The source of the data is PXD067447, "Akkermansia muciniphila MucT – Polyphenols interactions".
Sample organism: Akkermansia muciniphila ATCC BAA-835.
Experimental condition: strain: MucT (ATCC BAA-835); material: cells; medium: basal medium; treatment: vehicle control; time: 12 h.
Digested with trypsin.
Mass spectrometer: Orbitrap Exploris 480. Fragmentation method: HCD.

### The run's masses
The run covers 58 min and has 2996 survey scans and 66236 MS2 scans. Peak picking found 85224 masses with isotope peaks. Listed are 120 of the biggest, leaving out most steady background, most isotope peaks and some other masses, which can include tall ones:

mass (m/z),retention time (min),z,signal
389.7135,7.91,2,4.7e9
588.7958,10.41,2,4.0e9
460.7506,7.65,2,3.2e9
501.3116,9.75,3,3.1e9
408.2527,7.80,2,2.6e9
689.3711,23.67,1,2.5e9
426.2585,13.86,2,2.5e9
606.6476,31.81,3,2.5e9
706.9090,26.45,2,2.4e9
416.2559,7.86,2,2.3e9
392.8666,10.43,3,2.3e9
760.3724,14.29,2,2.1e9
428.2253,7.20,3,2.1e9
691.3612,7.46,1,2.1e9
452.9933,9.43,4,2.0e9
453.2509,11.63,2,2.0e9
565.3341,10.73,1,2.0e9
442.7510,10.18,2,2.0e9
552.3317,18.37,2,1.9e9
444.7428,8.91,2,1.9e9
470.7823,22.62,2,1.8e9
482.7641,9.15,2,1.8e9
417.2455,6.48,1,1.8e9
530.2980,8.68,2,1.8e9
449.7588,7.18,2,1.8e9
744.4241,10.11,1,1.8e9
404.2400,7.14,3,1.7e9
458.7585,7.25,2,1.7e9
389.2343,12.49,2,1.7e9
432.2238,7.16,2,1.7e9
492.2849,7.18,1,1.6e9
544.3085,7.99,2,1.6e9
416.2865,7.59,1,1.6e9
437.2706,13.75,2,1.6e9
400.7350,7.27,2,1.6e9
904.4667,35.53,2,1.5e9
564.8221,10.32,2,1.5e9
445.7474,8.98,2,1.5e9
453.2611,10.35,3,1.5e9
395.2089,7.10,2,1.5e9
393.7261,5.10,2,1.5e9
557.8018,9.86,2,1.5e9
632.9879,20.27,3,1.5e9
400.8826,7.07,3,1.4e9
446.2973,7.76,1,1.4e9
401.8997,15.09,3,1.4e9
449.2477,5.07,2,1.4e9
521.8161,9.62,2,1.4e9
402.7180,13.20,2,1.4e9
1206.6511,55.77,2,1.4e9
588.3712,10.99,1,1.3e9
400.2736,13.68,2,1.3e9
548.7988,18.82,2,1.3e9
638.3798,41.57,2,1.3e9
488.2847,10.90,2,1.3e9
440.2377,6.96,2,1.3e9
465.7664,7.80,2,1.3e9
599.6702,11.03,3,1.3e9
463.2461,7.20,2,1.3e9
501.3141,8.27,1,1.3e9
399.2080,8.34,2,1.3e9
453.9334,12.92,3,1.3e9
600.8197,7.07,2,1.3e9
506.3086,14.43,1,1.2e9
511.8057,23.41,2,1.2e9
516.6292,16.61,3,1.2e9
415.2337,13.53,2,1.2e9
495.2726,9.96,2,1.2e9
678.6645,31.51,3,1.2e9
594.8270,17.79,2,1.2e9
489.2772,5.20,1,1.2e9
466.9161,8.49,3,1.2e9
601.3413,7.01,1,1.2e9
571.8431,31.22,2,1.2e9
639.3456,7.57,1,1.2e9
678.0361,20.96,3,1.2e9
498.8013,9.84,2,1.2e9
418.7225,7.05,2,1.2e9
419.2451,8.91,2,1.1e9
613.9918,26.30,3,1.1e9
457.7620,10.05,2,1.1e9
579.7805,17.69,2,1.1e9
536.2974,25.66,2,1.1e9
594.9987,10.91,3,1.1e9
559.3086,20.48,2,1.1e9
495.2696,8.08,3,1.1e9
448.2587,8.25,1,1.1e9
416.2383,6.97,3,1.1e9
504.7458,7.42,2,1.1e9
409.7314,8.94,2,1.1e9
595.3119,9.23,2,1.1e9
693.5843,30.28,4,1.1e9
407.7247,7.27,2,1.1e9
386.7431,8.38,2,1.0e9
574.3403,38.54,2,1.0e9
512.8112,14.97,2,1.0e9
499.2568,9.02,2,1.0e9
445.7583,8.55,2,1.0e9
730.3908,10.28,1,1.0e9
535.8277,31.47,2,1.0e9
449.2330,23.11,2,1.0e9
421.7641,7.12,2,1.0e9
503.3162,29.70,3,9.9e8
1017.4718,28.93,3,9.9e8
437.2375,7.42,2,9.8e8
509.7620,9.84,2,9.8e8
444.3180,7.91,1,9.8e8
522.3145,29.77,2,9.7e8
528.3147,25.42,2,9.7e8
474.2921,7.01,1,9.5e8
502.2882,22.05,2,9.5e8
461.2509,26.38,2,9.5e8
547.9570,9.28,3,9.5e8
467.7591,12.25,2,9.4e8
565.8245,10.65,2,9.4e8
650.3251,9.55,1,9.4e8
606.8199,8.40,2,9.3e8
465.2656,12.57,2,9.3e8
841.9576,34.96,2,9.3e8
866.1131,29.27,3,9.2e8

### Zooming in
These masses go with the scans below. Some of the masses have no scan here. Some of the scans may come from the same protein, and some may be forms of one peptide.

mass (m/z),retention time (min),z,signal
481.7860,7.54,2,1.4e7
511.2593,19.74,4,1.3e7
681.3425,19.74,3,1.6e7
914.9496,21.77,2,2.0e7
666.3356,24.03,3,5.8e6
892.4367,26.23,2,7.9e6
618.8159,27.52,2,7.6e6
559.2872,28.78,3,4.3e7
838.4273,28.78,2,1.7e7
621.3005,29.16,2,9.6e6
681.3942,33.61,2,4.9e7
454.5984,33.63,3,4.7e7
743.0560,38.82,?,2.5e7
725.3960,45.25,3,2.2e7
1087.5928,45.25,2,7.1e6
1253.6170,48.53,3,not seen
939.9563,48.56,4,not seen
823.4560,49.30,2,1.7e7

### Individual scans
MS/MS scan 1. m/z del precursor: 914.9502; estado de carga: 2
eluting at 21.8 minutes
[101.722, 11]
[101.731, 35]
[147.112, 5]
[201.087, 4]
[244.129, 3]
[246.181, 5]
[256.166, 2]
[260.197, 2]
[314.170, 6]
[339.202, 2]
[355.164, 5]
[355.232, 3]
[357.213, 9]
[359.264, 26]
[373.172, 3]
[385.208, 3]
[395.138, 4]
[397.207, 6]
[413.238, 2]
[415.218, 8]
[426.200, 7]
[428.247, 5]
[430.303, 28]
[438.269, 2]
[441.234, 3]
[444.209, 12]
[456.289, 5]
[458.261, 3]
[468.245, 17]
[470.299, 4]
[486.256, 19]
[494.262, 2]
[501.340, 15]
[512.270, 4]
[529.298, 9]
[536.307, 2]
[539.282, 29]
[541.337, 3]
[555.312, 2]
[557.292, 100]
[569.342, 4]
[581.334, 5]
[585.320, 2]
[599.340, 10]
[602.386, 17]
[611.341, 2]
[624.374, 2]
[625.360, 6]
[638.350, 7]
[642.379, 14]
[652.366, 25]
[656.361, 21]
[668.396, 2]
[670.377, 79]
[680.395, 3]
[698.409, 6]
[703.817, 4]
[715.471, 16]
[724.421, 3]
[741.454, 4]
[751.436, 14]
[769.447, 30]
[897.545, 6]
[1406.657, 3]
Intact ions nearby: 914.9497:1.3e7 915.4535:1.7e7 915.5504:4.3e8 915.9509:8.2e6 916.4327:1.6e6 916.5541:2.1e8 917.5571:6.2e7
Assignments: no assignments
Suggested sequence: no reliable match

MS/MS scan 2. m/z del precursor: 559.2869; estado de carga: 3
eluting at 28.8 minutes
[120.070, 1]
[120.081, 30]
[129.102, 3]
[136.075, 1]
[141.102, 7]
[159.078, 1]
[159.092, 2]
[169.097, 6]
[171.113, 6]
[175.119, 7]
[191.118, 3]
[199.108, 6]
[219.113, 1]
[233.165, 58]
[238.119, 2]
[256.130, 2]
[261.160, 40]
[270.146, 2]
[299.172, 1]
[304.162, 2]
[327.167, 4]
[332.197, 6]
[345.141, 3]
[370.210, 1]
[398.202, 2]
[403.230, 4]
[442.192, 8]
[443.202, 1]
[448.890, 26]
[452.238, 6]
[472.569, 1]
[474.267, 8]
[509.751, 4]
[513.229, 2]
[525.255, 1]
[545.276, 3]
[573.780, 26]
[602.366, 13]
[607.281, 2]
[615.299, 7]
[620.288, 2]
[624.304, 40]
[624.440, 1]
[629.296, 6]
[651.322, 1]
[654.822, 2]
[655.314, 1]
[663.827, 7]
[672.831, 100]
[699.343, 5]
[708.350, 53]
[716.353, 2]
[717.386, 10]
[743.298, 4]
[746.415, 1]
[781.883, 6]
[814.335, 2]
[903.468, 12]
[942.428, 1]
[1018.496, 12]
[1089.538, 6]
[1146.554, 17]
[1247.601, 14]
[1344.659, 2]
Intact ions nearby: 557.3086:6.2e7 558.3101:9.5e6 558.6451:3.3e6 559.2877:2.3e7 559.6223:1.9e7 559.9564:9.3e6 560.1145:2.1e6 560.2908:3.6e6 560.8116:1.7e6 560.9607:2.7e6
Assignments: 175.119 [y1+ +R] | 304.162 [y2+ +E] | 403.230 [y3+ +V] | 474.267 [y4+ +A] | 602.366 [y5+ +K] | 717.386 [y6+ +D] | 903.468 [y7+ +W] | 452.238 [y7++] | 1018.496 [y8+ +D] | 509.751 [y8++] | 1089.538 [y9+ +A] | 1146.554 [y10+ +G] | 573.780 [y10++] | 1247.601 [y11+ +T] | 624.304 [y11++] | 1344.659 [y12+ +P] | 672.831 [y12++] | 448.890 [y12+++] | 708.350 [y13++ +A] | 472.569 [y13+++] | 781.883 [y14++ +F] | 261.160 [b2+ +LF] | 332.197 [b3+ +A] | 615.299 [y11-H2O++] | 663.827 [y12-H2O++] | 699.343 [y13-H2O++] | 233.165 [a2+] | 141.102 [internal AP-CO] | 159.078 [internal TG] | 169.097 [internal AP] | 171.113 [internal AV] | 191.118 [internal FA-CO] | 199.108 [internal PT] | 219.113 [internal FA] | 238.119 [internal PTG-H2O] | 256.130 [internal PTG] | 270.146 [internal APT] | 327.167 [internal APTG] | 345.141 [internal TGAD] | 442.192 [internal PTGAD] | 120.081 [imm(F)] | 159.092 [imm(W)]
Suggested sequence: LFAPTGADWDKAVER [99%]
Protein: 3-isopropylmalate dehydratase large subunit (leuC, B2UPW8)

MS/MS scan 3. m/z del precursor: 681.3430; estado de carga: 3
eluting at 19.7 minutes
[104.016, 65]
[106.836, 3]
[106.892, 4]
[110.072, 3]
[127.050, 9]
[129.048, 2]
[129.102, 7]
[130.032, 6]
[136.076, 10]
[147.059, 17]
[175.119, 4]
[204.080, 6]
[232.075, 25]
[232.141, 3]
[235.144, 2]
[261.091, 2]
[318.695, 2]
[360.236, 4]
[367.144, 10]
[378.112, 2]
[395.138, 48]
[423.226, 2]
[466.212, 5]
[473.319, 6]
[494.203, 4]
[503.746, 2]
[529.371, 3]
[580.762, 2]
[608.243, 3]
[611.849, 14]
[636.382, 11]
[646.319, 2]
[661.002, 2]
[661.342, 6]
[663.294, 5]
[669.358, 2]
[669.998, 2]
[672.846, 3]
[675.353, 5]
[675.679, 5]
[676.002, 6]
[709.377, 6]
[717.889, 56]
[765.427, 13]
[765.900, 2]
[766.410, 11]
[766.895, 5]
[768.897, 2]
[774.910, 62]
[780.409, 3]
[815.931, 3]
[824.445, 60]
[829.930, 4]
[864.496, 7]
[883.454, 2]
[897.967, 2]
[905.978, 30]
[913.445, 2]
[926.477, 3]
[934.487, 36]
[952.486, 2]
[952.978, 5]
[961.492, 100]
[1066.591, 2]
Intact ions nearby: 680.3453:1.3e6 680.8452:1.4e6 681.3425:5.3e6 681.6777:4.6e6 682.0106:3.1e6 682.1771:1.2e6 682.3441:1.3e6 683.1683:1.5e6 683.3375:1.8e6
Assignments: 175.119 [y1+ +R] | 232.141 [y2+ +G] | 360.236 [y3+ +K] | 473.319 [y4+ +I] | 636.382 [y5+ +Y] | 318.695 [y5++] | 765.427 [y6+ +E] | 864.496 [y7+ +V] | 1066.591 [y9+ +TT] | 611.849 [y10++ +R] | 669.358 [y11++ +D] | 717.889 [y12++ +P] | 774.910 [y13++ +N] | 824.445 [y14++ +V] | 905.978 [y15++ +Y] | 934.487 [y16++ +G] | 232.075 [b2+ +C(+71.04)G] | 395.138 [b3+ +Y] | 494.203 [b4+ +V] | 709.377 [y12-NH3++] | 765.900 [y13-H2O++] | 815.931 [y14-NH3++] | 580.762 [b10-H2O++] | 147.059 [a1+] | 204.080 [a2+] | 367.144 [a3+] | 466.212 [a4+] | 136.076 [imm(Y)]
Suggested sequence: C(+71.04)GYVNPDRTTVEYIKGR [90%]
Protein: 3-isopropylmalate dehydratase large subunit (leuC, B2UPW8)

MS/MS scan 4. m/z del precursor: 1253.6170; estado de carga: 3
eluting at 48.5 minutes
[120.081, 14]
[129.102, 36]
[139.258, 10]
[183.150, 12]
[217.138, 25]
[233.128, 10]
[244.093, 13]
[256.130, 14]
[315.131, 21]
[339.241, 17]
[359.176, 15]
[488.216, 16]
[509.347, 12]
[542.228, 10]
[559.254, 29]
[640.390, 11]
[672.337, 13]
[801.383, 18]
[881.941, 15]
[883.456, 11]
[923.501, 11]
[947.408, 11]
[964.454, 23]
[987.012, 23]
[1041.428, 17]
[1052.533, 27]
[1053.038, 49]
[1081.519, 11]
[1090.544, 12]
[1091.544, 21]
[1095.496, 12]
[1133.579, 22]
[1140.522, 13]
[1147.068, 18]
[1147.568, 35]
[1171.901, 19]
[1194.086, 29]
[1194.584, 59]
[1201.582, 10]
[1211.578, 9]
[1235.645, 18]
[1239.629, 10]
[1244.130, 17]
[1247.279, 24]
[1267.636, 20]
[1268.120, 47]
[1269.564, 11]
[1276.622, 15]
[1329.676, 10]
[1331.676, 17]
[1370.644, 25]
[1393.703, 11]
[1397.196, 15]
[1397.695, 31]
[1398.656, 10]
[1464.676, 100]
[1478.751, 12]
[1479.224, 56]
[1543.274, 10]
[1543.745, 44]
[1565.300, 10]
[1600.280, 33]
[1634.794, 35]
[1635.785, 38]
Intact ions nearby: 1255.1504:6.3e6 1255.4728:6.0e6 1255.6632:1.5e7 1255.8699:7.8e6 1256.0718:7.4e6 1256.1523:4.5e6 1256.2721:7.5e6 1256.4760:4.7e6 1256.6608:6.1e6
Assignments: 359.176 [b3+ +MIN] | 488.216 [b4+ +E] | 559.254 [b5+ +A] | 672.337 [b6+ +L] | 801.383 [b7+ +E] | 964.454 [b8+ +Y] | 1095.496 [b9+ +M] | 1370.644 [b11+ +KF] | 1090.544 [b19++] | 1147.068 [b20++ +L] | 542.228 [b5-NH3+] | 947.408 [b8-NH3+] | 1635.785 [b14-H2O+] | 1081.519 [b19-H2O++] | 217.138 [a2+] | 315.131 [internal NEA] | 339.241 [internal PLK] | 509.347 [internal PLKGL] | 120.081 [imm(F)] | 1147.568 [b20++ isotope]
Suggested sequence: MINEALEYMKFPADMPLKGLPVQVCFVGSCTNGR [90%]
Protein: 3-isopropylmalate dehydratase large subunit (leuC, B2UPW8)

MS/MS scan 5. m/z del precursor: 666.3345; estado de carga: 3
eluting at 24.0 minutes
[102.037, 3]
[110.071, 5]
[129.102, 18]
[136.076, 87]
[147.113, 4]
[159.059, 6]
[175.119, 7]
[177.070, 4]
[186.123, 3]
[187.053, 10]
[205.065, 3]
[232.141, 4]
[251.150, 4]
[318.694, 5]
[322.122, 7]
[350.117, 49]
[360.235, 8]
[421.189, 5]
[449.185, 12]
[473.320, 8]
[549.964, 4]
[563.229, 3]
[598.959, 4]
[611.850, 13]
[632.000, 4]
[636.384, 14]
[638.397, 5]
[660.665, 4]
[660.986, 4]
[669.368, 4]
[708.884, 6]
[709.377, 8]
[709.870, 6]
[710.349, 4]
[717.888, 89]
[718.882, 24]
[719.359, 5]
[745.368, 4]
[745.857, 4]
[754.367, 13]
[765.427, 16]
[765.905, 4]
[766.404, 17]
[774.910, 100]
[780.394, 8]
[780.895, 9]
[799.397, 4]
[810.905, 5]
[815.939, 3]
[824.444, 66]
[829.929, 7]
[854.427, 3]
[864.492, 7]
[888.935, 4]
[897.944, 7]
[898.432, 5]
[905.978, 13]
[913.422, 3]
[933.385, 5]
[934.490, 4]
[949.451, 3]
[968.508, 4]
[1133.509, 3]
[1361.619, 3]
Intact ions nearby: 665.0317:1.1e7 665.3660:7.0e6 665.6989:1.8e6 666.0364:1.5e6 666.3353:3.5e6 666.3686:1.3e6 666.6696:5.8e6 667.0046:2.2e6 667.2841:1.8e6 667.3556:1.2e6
Compared with scan 3, this peptide measures about 45.03 Da lighter. The peaks in common include that scan's y7+, y10++, y11++, y12++, y13++, y14++, y15++ and y16++. Shifted by that mass: that scan's b2+ to 187.053, b3+ to 350.117, b4+ to 449.185.
Assignments: 175.119 [y1+ +R] | 232.141 [y2+ +G] | 360.235 [y3+ +K] | 473.320 [y4+ +I] | 636.384 [y5+ +Y] | 318.694 [y5++] | 765.427 [y6+ +E] | 864.492 [y7+ +V] | 611.850 [y10++ +RTT] | 669.368 [y11++ +D] | 717.888 [y12++ +P] | 774.910 [y13++ +N] | 824.444 [y14++ +V] | 549.964 [y14+++] | 905.978 [y15++ +Y] | 934.490 [y16++ +G] | 187.053 [b2+ +(+26.02)-CG] | 350.117 [b3+ +Y] | 449.185 [b4+ +V] | 563.229 [b5+ +N] | 1133.509 [b10+] | 1361.619 [b12+ +VE] | 708.884 [y12-H2O++] | 709.377 [y12-NH3++] | 765.905 [y13-H2O++] | 766.404 [y13-NH3++] | 815.939 [y14-NH3++] | 102.037 [a1+] | 159.059 [a2+] | 322.122 [a3+] | 421.189 [a4+] | 660.665 [precursor-NH3+++] | 186.123 [internal KG] | 136.076 [imm(Y)]
Suggested sequence: (+26.02)-CGYVNPDRTTVEYIKGR [90%]
Protein: 3-isopropylmalate dehydratase large subunit (leuC, B2UPW8)

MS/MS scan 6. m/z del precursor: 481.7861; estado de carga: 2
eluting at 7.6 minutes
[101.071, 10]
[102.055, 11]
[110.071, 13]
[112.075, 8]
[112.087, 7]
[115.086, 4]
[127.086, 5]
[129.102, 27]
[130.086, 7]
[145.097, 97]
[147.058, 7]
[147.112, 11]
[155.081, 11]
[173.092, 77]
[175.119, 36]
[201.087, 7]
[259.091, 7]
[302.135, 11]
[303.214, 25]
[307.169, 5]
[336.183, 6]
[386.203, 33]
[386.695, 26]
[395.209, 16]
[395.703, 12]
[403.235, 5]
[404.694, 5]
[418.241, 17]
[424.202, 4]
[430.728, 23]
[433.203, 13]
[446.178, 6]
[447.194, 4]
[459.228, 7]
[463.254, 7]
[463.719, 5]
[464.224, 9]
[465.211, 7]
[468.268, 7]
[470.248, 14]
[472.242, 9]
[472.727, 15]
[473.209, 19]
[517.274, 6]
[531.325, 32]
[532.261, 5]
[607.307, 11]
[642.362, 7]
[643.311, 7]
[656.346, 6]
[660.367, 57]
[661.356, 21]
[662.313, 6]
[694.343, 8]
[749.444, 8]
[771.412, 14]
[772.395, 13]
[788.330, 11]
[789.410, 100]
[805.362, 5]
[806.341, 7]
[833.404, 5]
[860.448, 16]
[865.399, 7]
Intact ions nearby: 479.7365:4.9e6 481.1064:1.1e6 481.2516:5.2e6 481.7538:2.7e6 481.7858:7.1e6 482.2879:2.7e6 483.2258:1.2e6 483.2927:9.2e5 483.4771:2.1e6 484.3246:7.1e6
Assignments: 175.119 [y1+ +R] | 749.444 [y7+] | 771.412 [b8-NH3+] | 110.071 [imm(H)] | 112.087 [imm(R-NH3)]
Suggested sequence: GRHVAPGIR [90%]
Protein: 3-isopropylmalate dehydratase large subunit (leuC, B2UPW8)

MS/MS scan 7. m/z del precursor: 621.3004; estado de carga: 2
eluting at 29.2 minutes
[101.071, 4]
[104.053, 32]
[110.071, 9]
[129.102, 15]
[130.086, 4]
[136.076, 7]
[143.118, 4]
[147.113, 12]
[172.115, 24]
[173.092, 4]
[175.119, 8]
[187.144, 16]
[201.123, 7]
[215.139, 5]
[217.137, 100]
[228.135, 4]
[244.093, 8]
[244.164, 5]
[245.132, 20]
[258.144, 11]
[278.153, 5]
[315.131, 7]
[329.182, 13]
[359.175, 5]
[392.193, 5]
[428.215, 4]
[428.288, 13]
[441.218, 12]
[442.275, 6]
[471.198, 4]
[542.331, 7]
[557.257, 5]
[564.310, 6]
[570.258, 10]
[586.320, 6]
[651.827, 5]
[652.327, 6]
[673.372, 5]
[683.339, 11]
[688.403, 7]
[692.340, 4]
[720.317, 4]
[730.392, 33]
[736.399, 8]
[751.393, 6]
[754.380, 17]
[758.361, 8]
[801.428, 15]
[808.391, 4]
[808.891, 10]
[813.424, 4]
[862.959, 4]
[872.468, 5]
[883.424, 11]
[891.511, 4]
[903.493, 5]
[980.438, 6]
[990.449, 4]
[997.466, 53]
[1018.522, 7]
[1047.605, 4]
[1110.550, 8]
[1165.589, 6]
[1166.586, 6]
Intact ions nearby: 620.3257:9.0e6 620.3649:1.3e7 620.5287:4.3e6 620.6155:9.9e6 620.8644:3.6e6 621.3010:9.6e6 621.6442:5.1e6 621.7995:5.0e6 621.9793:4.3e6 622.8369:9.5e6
Assignments: 147.113 [y1+ +K] | 278.153 [y2+ +M] | 441.218 [y3+ +Y] | 570.258 [y4+ +E] | 683.339 [y5+ +L] | 754.380 [y6+ +A] | 883.424 [y7+ +E] | 997.466 [y8+ +N] | 1110.550 [y9+ +I] | 245.132 [b2+ +MI] | 359.175 [b3+ +N] | 129.102 [y1-H2O+] | 130.086 [y1-NH3+] | 980.438 [y8-NH3+] | 217.137 [a2+] | 228.135 [internal IN] | 244.093 [internal NE] | 315.131 [internal NEA] | 428.215 [internal INEA] | 104.053 [imm(M)] | 136.076 [imm(Y)]
Suggested sequence: MINEALEYMK [99%]
Protein: 3-isopropylmalate dehydratase large subunit (leuC, B2UPW8)
Further peaks fit a co-eluting peptide: SGIAIMTSGGDAAGMNPAIK (3+, m/z 621.31): 258.144 [b3+] | 329.182 [b4+] | 428.288 [y4+] | 542.331 [y5+] | 673.372 [y6+] | 730.392 [y7+] | 801.428 [y8+] | 872.468 [y9+]

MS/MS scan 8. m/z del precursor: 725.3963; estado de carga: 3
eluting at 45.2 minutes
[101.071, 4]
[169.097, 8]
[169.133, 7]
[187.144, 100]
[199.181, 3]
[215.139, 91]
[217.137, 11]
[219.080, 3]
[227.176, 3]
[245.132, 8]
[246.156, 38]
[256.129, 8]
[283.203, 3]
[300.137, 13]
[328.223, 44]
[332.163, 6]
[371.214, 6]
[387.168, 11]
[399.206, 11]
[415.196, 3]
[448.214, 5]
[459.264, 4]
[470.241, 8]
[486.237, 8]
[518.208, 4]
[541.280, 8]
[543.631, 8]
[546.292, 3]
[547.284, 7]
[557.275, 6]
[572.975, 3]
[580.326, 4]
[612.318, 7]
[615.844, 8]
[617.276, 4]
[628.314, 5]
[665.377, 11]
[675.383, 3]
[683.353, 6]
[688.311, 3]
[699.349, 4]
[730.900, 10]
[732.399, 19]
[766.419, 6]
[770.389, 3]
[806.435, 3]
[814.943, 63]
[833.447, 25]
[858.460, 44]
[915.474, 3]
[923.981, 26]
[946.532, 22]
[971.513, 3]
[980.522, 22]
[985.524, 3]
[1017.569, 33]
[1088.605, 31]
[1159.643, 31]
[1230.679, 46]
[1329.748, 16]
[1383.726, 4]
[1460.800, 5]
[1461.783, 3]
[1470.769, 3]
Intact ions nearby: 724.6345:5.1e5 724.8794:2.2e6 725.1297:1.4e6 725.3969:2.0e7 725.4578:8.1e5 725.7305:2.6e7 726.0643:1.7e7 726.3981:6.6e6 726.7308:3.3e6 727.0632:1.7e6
Assignments: 246.156 [y2+ +AR] | 448.214 [y4+ +SD] | 547.284 [y5+ +V] | 675.383 [y6+ +K] | 732.399 [y7+ +G] | 833.447 [y8+ +T] | 946.532 [y9+ +L] | 1017.569 [y10+ +A] | 1088.605 [y11+ +A] | 1159.643 [y12+ +A] | 580.326 [y12++] | 1230.679 [y13+ +A] | 615.844 [y13++] | 1329.748 [y14+ +V] | 665.377 [y14++] | 1460.800 [y15+ +M] | 730.900 [y15++] | 766.419 [y16++ +A] | 814.943 [y17++ +P] | 858.460 [y18++ +S] | 923.981 [y19++ +M] | 980.522 [y20++ +L] | 215.139 [b2+ +TL] | 328.223 [b3+ +L] | 459.264 [b4+ +M] | 546.292 [b5+ +S] | 806.435 [y17-NH3++] | 915.474 [y19-NH3++] | 971.513 [y20-H2O++] | 187.144 [a2+] | 169.097 [internal PA] | 199.181 [internal LL-CO] | 217.137 [internal LM-CO] | 219.080 [internal MS] | 227.176 [internal LL] | 245.132 [internal LM] | 256.129 [internal SPA] | 300.137 [internal PAM] | 332.163 [internal LMS] | 387.168 [internal MSPA] | 399.206 [internal PAMV] | 470.241 [internal PAMVA] | 541.280 [internal PAMVAA]
Suggested sequence: TLLMSPAMVAAAALTGKVSDAR [99%]
Protein: 3-isopropylmalate dehydratase large subunit (leuC, B2UPW8)

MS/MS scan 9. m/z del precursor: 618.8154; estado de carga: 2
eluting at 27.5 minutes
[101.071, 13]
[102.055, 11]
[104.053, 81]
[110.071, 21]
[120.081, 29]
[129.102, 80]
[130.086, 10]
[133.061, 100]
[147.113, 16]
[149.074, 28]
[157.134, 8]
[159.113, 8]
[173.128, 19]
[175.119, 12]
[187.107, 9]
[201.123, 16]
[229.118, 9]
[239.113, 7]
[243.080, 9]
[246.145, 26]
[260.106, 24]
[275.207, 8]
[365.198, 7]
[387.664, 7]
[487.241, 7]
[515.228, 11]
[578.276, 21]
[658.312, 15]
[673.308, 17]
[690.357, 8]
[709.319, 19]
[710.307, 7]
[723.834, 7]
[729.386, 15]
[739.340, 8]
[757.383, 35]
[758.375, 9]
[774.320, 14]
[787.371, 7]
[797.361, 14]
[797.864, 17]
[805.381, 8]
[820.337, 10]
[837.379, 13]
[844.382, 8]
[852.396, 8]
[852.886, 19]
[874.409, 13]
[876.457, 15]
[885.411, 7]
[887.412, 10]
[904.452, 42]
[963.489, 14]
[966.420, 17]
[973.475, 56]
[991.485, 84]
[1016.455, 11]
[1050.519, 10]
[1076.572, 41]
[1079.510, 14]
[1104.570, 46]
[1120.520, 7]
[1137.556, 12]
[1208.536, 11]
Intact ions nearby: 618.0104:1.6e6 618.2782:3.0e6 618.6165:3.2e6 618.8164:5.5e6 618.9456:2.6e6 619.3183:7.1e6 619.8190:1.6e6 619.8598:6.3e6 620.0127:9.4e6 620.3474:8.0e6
Assignments: 133.061 [y1+ +N] | 246.145 [y2+ +L] | 1050.519 [y9+] | 1137.556 [y10+ +S] | 187.107 [b2+ +VS] | 658.312 [b6+] | 757.383 [b7+ +V] | 904.452 [b8+ +F] | 991.485 [b9+ +S] | 1104.570 [b10+ +L] | 229.118 [y2-NH3+] | 1120.520 [y10-NH3+] | 973.475 [b9-H2O+] | 487.241 [b9-H2O++] | 159.113 [a2+] | 729.386 [a7+] | 876.457 [a8+] | 963.489 [a9+] | 1076.572 [a10+] | 173.128 [internal SL-CO] | 201.123 [internal SL] | 102.055 [imm(E)] | 120.081 [imm(F)]
Suggested sequence: VSDAREVFSLN [99%]
Protein: 3-isopropylmalate dehydratase large subunit (leuC, B2UPW8)

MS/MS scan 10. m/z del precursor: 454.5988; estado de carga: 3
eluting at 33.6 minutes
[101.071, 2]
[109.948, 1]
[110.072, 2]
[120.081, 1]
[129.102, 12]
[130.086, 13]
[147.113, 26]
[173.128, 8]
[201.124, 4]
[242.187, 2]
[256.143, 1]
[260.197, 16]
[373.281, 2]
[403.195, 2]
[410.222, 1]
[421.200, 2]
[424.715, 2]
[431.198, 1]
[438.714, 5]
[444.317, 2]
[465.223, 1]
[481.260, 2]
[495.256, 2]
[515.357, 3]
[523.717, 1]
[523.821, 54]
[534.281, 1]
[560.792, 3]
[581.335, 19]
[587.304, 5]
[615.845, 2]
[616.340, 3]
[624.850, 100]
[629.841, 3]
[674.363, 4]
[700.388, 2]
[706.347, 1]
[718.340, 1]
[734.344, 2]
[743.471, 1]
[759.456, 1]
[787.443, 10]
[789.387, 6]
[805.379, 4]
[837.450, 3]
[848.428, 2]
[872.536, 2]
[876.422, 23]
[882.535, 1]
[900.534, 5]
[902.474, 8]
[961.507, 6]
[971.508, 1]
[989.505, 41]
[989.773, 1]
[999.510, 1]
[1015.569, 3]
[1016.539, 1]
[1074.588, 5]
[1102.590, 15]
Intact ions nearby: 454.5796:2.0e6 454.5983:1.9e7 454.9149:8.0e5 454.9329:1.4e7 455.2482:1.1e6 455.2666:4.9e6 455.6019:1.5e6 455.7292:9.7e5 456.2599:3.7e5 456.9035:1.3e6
Assignments: 147.113 [y1+ +K] | 260.197 [y2+ +I] | 373.281 [y3+ +L] | 444.317 [y4+ +A] | 515.357 [y5+ +A] | 743.471 [y7+ +EV] | 523.821 [y9++ +FR] | 581.335 [y10++ +D] | 624.850 [y11++ +S] | 201.124 [b2+ +IS] | 989.505 [b9+] | 495.256 [b9++] | 1102.590 [b10+ +L] | 129.102 [y1-H2O+] | 130.086 [y1-NH3+] | 242.187 [y2-H2O+] | 882.535 [y8-NH3+] | 615.845 [y11-H2O++] | 616.340 [y11-NH3++] | 173.128 [a2+] | 961.507 [a9+] | 1074.588 [a10+] | 120.081 [imm(F)]
Suggested sequence: ISDFREVAALIK [99%]
Protein: 3-isopropylmalate dehydratase large subunit (leuC, B2UPW8)

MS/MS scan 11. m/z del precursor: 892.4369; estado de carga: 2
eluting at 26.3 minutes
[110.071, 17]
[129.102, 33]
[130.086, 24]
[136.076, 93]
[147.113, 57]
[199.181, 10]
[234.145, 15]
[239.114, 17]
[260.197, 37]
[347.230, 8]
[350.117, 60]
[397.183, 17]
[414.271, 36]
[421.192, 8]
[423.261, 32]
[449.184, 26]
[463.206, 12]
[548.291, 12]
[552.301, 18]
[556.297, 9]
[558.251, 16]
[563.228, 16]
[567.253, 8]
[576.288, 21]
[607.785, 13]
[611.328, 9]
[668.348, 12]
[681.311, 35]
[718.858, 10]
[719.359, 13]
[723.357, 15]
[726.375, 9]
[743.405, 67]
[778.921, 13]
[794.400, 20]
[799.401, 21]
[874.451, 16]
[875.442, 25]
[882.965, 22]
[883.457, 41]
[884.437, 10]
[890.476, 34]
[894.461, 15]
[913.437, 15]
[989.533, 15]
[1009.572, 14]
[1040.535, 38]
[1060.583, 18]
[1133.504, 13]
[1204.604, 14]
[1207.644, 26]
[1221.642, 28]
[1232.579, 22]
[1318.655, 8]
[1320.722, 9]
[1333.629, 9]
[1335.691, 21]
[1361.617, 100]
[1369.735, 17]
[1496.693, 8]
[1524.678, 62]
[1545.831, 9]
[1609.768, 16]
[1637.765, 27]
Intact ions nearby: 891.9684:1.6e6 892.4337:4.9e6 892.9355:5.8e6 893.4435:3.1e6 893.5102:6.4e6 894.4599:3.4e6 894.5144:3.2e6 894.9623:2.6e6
Against scan 5, this peptide measures about 213.12 Da lighter. Shared peaks include that scan's b3+, b4+, b5+, b10+ and b12+. Moved by the same mass, divided by the ion's charge: scan 5's y3+ to 147.113 (y1+ here), y4+ to 260.197 (y2+ here), y5+ to 423.261 (y3+ here), y6+ to 552.301 (y4+ here), y12++ to 611.328 (y10++ here).
Assignments: 147.113 [y1+ +K] | 260.197 [y2+ +I] | 423.261 [y3+ +Y] | 552.301 [y4+ +E] | 1009.572 [y8+] | 1221.642 [y10+ +PD] | 611.328 [y10++] | 1335.691 [y11+ +N] | 668.348 [y11++] | 350.117 [b3+ +(+26.02)-CGY] | 449.184 [b4+ +V] | 563.228 [b5+ +N] | 1133.504 [b10+] | 567.253 [b10++] | 1232.579 [b11+ +V] | 1361.617 [b12+ +E] | 681.311 [b12++] | 1524.678 [b13+ +Y] | 1637.765 [b14+ +I] | 129.102 [y1-H2O+] | 130.086 [y1-NH3+] | 1318.655 [y11-NH3+] | 558.251 [b10-H2O++] | 607.785 [b11-H2O++] | 421.192 [a4+] | 1333.629 [a12+] | 1496.693 [a13+] | 1609.768 [a14+] | 136.076 [imm(Y)]
Suggested sequence: (+26.02)-CGYVNPDRTTVEYIK [75%]
Protein: 3-isopropylmalate dehydratase large subunit (leuC, B2UPW8), if the peptide is right

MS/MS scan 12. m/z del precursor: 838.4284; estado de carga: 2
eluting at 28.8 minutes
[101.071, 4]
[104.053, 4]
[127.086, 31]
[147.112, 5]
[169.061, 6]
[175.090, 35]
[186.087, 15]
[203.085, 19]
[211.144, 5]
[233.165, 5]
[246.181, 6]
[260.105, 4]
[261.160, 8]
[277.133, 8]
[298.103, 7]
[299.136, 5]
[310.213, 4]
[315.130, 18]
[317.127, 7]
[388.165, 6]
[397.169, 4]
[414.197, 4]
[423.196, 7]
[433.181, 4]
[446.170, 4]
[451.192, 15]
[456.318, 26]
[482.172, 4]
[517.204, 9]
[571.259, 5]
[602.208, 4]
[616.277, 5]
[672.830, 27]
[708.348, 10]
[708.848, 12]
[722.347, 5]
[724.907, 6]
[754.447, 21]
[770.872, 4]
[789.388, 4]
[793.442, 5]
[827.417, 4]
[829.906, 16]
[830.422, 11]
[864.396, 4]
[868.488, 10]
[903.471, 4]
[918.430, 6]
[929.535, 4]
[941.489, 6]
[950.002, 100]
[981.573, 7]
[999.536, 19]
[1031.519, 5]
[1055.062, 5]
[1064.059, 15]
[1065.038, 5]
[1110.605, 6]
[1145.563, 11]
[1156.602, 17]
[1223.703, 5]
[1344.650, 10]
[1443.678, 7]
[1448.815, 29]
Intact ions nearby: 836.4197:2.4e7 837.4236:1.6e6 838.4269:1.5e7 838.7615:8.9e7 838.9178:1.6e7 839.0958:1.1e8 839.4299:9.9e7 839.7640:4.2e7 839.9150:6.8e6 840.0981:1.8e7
The same neutral mass as scan 2, at another charge and at about the same time. Recurring here: scan 2's b2+, y7+, y12+, y12++ and y13++.
Assignments: 903.471 [y7+] | 1344.650 [y12+] | 672.830 [y12++] | 708.348 [y13++ +A] | 261.160 [b2+ +LF] | 233.165 [a2+] | 829.906 [precursor-NH3++] | 708.848 [y13++ isotope]
Suggested sequence: LFAPTGADWDKAVER [60%]
Protein: 3-isopropylmalate dehydratase large subunit (leuC, B2UPW8), if the peptide is right
Further peaks fit a co-eluting peptide: AMGQEVPESHPQLELNPSNPLVK (3+, m/z 838.76): 147.112 [y1+] | 203.085 [b2+] | 246.181 [y2+] | 260.105 [b3+] | 388.165 [b4+] | 456.318 [y4+] | 517.204 [b5+] | 616.277 [b6+] | 754.447 [y7+] | 868.488 [y8+] | 981.573 [y9+] | 1223.703 [y11+] | 1448.815 [y13+]

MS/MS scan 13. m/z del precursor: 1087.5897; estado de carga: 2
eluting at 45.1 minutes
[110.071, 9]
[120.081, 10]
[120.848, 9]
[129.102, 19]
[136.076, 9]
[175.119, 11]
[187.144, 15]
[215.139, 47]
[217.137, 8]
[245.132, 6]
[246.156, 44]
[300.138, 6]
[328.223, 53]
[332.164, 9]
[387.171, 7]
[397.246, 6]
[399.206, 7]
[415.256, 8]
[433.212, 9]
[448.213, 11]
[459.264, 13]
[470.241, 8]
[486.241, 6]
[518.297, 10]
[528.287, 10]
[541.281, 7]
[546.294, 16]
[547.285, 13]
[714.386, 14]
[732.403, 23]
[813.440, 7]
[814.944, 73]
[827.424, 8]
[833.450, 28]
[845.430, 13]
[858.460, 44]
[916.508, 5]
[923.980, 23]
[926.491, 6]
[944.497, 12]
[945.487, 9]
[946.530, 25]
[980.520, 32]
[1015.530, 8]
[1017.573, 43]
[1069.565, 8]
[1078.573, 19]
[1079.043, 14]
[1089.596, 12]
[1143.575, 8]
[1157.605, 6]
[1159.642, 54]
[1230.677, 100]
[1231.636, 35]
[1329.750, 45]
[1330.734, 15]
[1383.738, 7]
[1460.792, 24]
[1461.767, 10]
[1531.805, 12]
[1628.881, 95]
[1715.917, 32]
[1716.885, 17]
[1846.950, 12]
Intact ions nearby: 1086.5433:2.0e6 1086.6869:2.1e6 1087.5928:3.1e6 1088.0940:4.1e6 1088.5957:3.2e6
Same neutral mass as scan 8, at another charge and at about the same time. Shared peaks include scan 8's y12+, y13+, y14+, y15+, y17++, y18++, y19++ and y20++.
Assignments: 175.119 [y1+ +R] | 246.156 [y2+ +A] | 448.213 [y4+ +SD] | 547.285 [y5+ +V] | 732.403 [y7+ +GK] | 833.450 [y8+ +T] | 946.530 [y9+ +L] | 1017.573 [y10+ +A] | 1159.642 [y12+ +AA] | 1230.677 [y13+ +A] | 1329.750 [y14+ +V] | 1460.792 [y15+ +M] | 1628.881 [y17+ +PA] | 814.944 [y17++] | 1715.917 [y18+ +S] | 858.460 [y18++] | 1846.950 [y19+ +M] | 923.980 [y19++] | 980.520 [y20++ +L] | 215.139 [b2+ +TL] | 328.223 [b3+ +L] | 459.264 [b4+ +M] | 546.294 [b5+ +S] | 714.386 [b7+ +PA] | 845.430 [b8+ +M] | 944.497 [b9+ +V] | 1015.530 [b10+ +A] | 1157.605 [b12+ +AA] | 528.287 [b5-H2O+] | 827.424 [b8-H2O+] | 926.491 [b9-H2O+] | 187.144 [a2+] | 518.297 [a5+] | 1078.573 [precursor-H2O++] | 217.137 [internal LM-CO] | 245.132 [internal LM] | 300.138 [internal PAM] | 332.164 [internal LMS] | 387.171 [internal MSPA] | 399.206 [internal PAMV] | 470.241 [internal PAMVA] | 541.281 [internal PAMVAA]
Suggested sequence: TLLMSPAMVAAAALTGKVSDAR [99%]
Protein: 3-isopropylmalate dehydratase large subunit (leuC, B2UPW8)

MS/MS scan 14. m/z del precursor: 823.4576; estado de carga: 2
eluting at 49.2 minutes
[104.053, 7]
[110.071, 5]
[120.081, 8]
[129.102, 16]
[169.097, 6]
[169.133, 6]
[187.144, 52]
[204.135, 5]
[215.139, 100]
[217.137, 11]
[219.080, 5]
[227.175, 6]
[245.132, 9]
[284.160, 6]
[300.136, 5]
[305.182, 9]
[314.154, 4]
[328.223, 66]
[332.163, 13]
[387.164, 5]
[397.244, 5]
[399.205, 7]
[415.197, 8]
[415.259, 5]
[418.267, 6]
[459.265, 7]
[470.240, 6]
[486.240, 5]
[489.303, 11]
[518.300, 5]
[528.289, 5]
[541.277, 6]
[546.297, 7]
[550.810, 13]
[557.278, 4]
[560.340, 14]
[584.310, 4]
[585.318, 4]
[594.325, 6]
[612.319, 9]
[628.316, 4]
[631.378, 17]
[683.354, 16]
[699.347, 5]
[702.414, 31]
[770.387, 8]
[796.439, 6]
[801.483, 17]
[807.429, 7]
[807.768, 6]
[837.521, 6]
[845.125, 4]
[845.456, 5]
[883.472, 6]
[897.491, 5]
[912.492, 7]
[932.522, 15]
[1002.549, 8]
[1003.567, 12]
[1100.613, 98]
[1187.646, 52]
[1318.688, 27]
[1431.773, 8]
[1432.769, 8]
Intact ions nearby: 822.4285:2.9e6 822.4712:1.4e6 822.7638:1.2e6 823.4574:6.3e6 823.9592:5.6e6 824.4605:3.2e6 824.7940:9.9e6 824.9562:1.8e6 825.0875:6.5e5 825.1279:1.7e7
Relative to scan 13, this peptide measures about 528.26 Da lighter. Recurring here: scan 13's b2+, b3+, b4+ and b5+. Moved by the same mass: scan 13's y7+ to 204.135 (y2+ here), y8+ to 305.182 (y3+ here), y9+ to 418.267 (y4+ here), y10+ to 489.303 (y5+ here), y12+ to 631.378 (y7+ here).
Assignments: 204.135 [y2+ +GK] | 305.182 [y3+ +T] | 418.267 [y4+ +L] | 489.303 [y5+ +A] | 560.340 [y6+ +A] | 631.378 [y7+ +A] | 702.414 [y8+ +A] | 801.483 [y9+ +V] | 932.522 [y10+ +M] | 1003.567 [y11+ +A] | 1100.613 [y12+ +P] | 550.810 [y12++] | 1187.646 [y13+ +S] | 594.325 [y13++] | 1318.688 [y14+ +M] | 1431.773 [y15+ +L] | 215.139 [b2+ +TL] | 328.223 [b3+ +L] | 459.265 [b4+ +M] | 546.297 [b5+ +S] | 129.102 [y1-H2O+] | 585.318 [y13-H2O++] | 528.289 [b5-H2O+] | 187.144 [a2+] | 518.300 [a5+] | 169.097 [internal PA] | 217.137 [internal LM-CO] | 219.080 [internal MS] | 227.175 [internal LL] | 245.132 [internal LM] | 300.136 [internal PAM] | 314.154 [internal LMS-H2O] | 332.163 [internal LMS] | 399.205 [internal PAMV] | 470.240 [internal PAMVA] | 541.277 [internal PAMVAA] | 104.053 [imm(M)] | 1432.769 [y15+ isotope]
Suggested sequence: TLLMSPAMVAAAALTGK [99%]
Protein: 3-isopropylmalate dehydratase large subunit (leuC, B2UPW8)

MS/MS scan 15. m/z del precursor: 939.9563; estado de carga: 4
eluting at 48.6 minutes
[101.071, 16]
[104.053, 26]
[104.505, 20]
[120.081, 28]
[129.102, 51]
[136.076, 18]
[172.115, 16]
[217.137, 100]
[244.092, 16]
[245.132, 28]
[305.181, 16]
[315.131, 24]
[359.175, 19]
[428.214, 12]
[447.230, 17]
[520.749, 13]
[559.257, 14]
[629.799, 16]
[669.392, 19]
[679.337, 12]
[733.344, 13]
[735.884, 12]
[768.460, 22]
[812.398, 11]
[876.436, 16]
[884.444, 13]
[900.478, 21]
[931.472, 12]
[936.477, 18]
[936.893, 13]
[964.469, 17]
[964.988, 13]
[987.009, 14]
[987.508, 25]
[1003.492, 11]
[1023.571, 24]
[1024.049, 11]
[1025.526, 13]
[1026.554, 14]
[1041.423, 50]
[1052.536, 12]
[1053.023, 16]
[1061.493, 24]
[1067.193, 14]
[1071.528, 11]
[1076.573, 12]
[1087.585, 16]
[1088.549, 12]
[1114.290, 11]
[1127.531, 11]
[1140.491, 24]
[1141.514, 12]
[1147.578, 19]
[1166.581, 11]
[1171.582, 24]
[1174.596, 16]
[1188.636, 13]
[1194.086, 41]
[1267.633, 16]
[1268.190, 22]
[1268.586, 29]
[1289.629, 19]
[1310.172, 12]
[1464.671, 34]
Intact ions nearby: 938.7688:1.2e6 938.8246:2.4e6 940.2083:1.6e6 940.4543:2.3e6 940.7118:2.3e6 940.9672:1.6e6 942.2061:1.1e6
Assignments: 447.230 [y4+] | 1464.671 [y14+] | 987.009 [y19++] | 1052.536 [y20++ +M] | 1194.086 [y23++ +PAD] | 1267.633 [y24++ +F] | 245.132 [b2+ +MI] | 359.175 [b3+ +N] | 559.257 [b5+ +EA] | 1053.023 [b18-H2O++] | 217.137 [a2+] | 315.131 [internal NEA] | 428.214 [internal INEA] | 101.071 [imm(Q)] | 104.053 [imm(M)] | 120.081 [imm(F)] | 136.076 [imm(Y)] | 987.508 [y19++ isotope]
Suggested sequence: MINEALEYMKFPADMPLKGLP(+15.99)VQVCFVGS(-18.01)CTNGR [20%]; alternatively MINEALEYMKFPADM(+15.99)PLKGLPVQVCFVGS(-18.01)CTNGR [10%]
Protein: 3-isopropylmalate dehydratase large subunit (leuC, B2UPW8), if the peptide is right

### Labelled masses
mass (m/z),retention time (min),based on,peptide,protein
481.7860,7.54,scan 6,GRHVAPGIR,leuC
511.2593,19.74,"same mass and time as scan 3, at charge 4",C(+71.04)GYVNPDRTTVEYIKGR,leuC
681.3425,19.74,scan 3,C(+71.04)GYVNPDRTTVEYIKGR,leuC
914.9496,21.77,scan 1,no label,-
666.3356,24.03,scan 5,(+26.02)-CGYVNPDRTTVEYIKGR,leuC
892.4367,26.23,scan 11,(+26.02)-CGYVNPDRTTVEYIK (uncertain),"leuC, if the peptide is right"
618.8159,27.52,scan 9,VSDAREVFSLN,leuC
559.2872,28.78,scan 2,LFAPTGADWDKAVER,leuC
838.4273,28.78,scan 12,LFAPTGADWDKAVER (uncertain),"leuC, if the peptide is right"
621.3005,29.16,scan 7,MINEALEYMK,leuC
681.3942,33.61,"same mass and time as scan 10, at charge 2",ISDFREVAALIK,leuC
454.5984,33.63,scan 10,ISDFREVAALIK,leuC
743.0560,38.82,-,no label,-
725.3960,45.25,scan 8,TLLMSPAMVAAAALTGKVSDAR,leuC
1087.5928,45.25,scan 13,TLLMSPAMVAAAALTGKVSDAR,leuC
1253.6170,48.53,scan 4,MINEALEYMKFPADMPLKGLPVQVCFVGSCTNGR,leuC
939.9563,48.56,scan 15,MINEALEYMKFPADMPLKGLP(+15.99)VQVCFVGS(-18.01)CTNGR (only a guess),"leuC, if the peptide is right"
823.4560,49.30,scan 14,TLLMSPAMVAAAALTGK,leuC

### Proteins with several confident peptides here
- Scans 2, 3, 4, 5, 6, 7, 8, 9, 10, 13 and 14: 9 peptides of 3-isopropylmalate dehydratase large subunit (leuC, B2UPW8). These scans cover residues 230-261, 318-372 and 443-470 of its 470 residues. Scans 11, 12 and 15 may belong here too.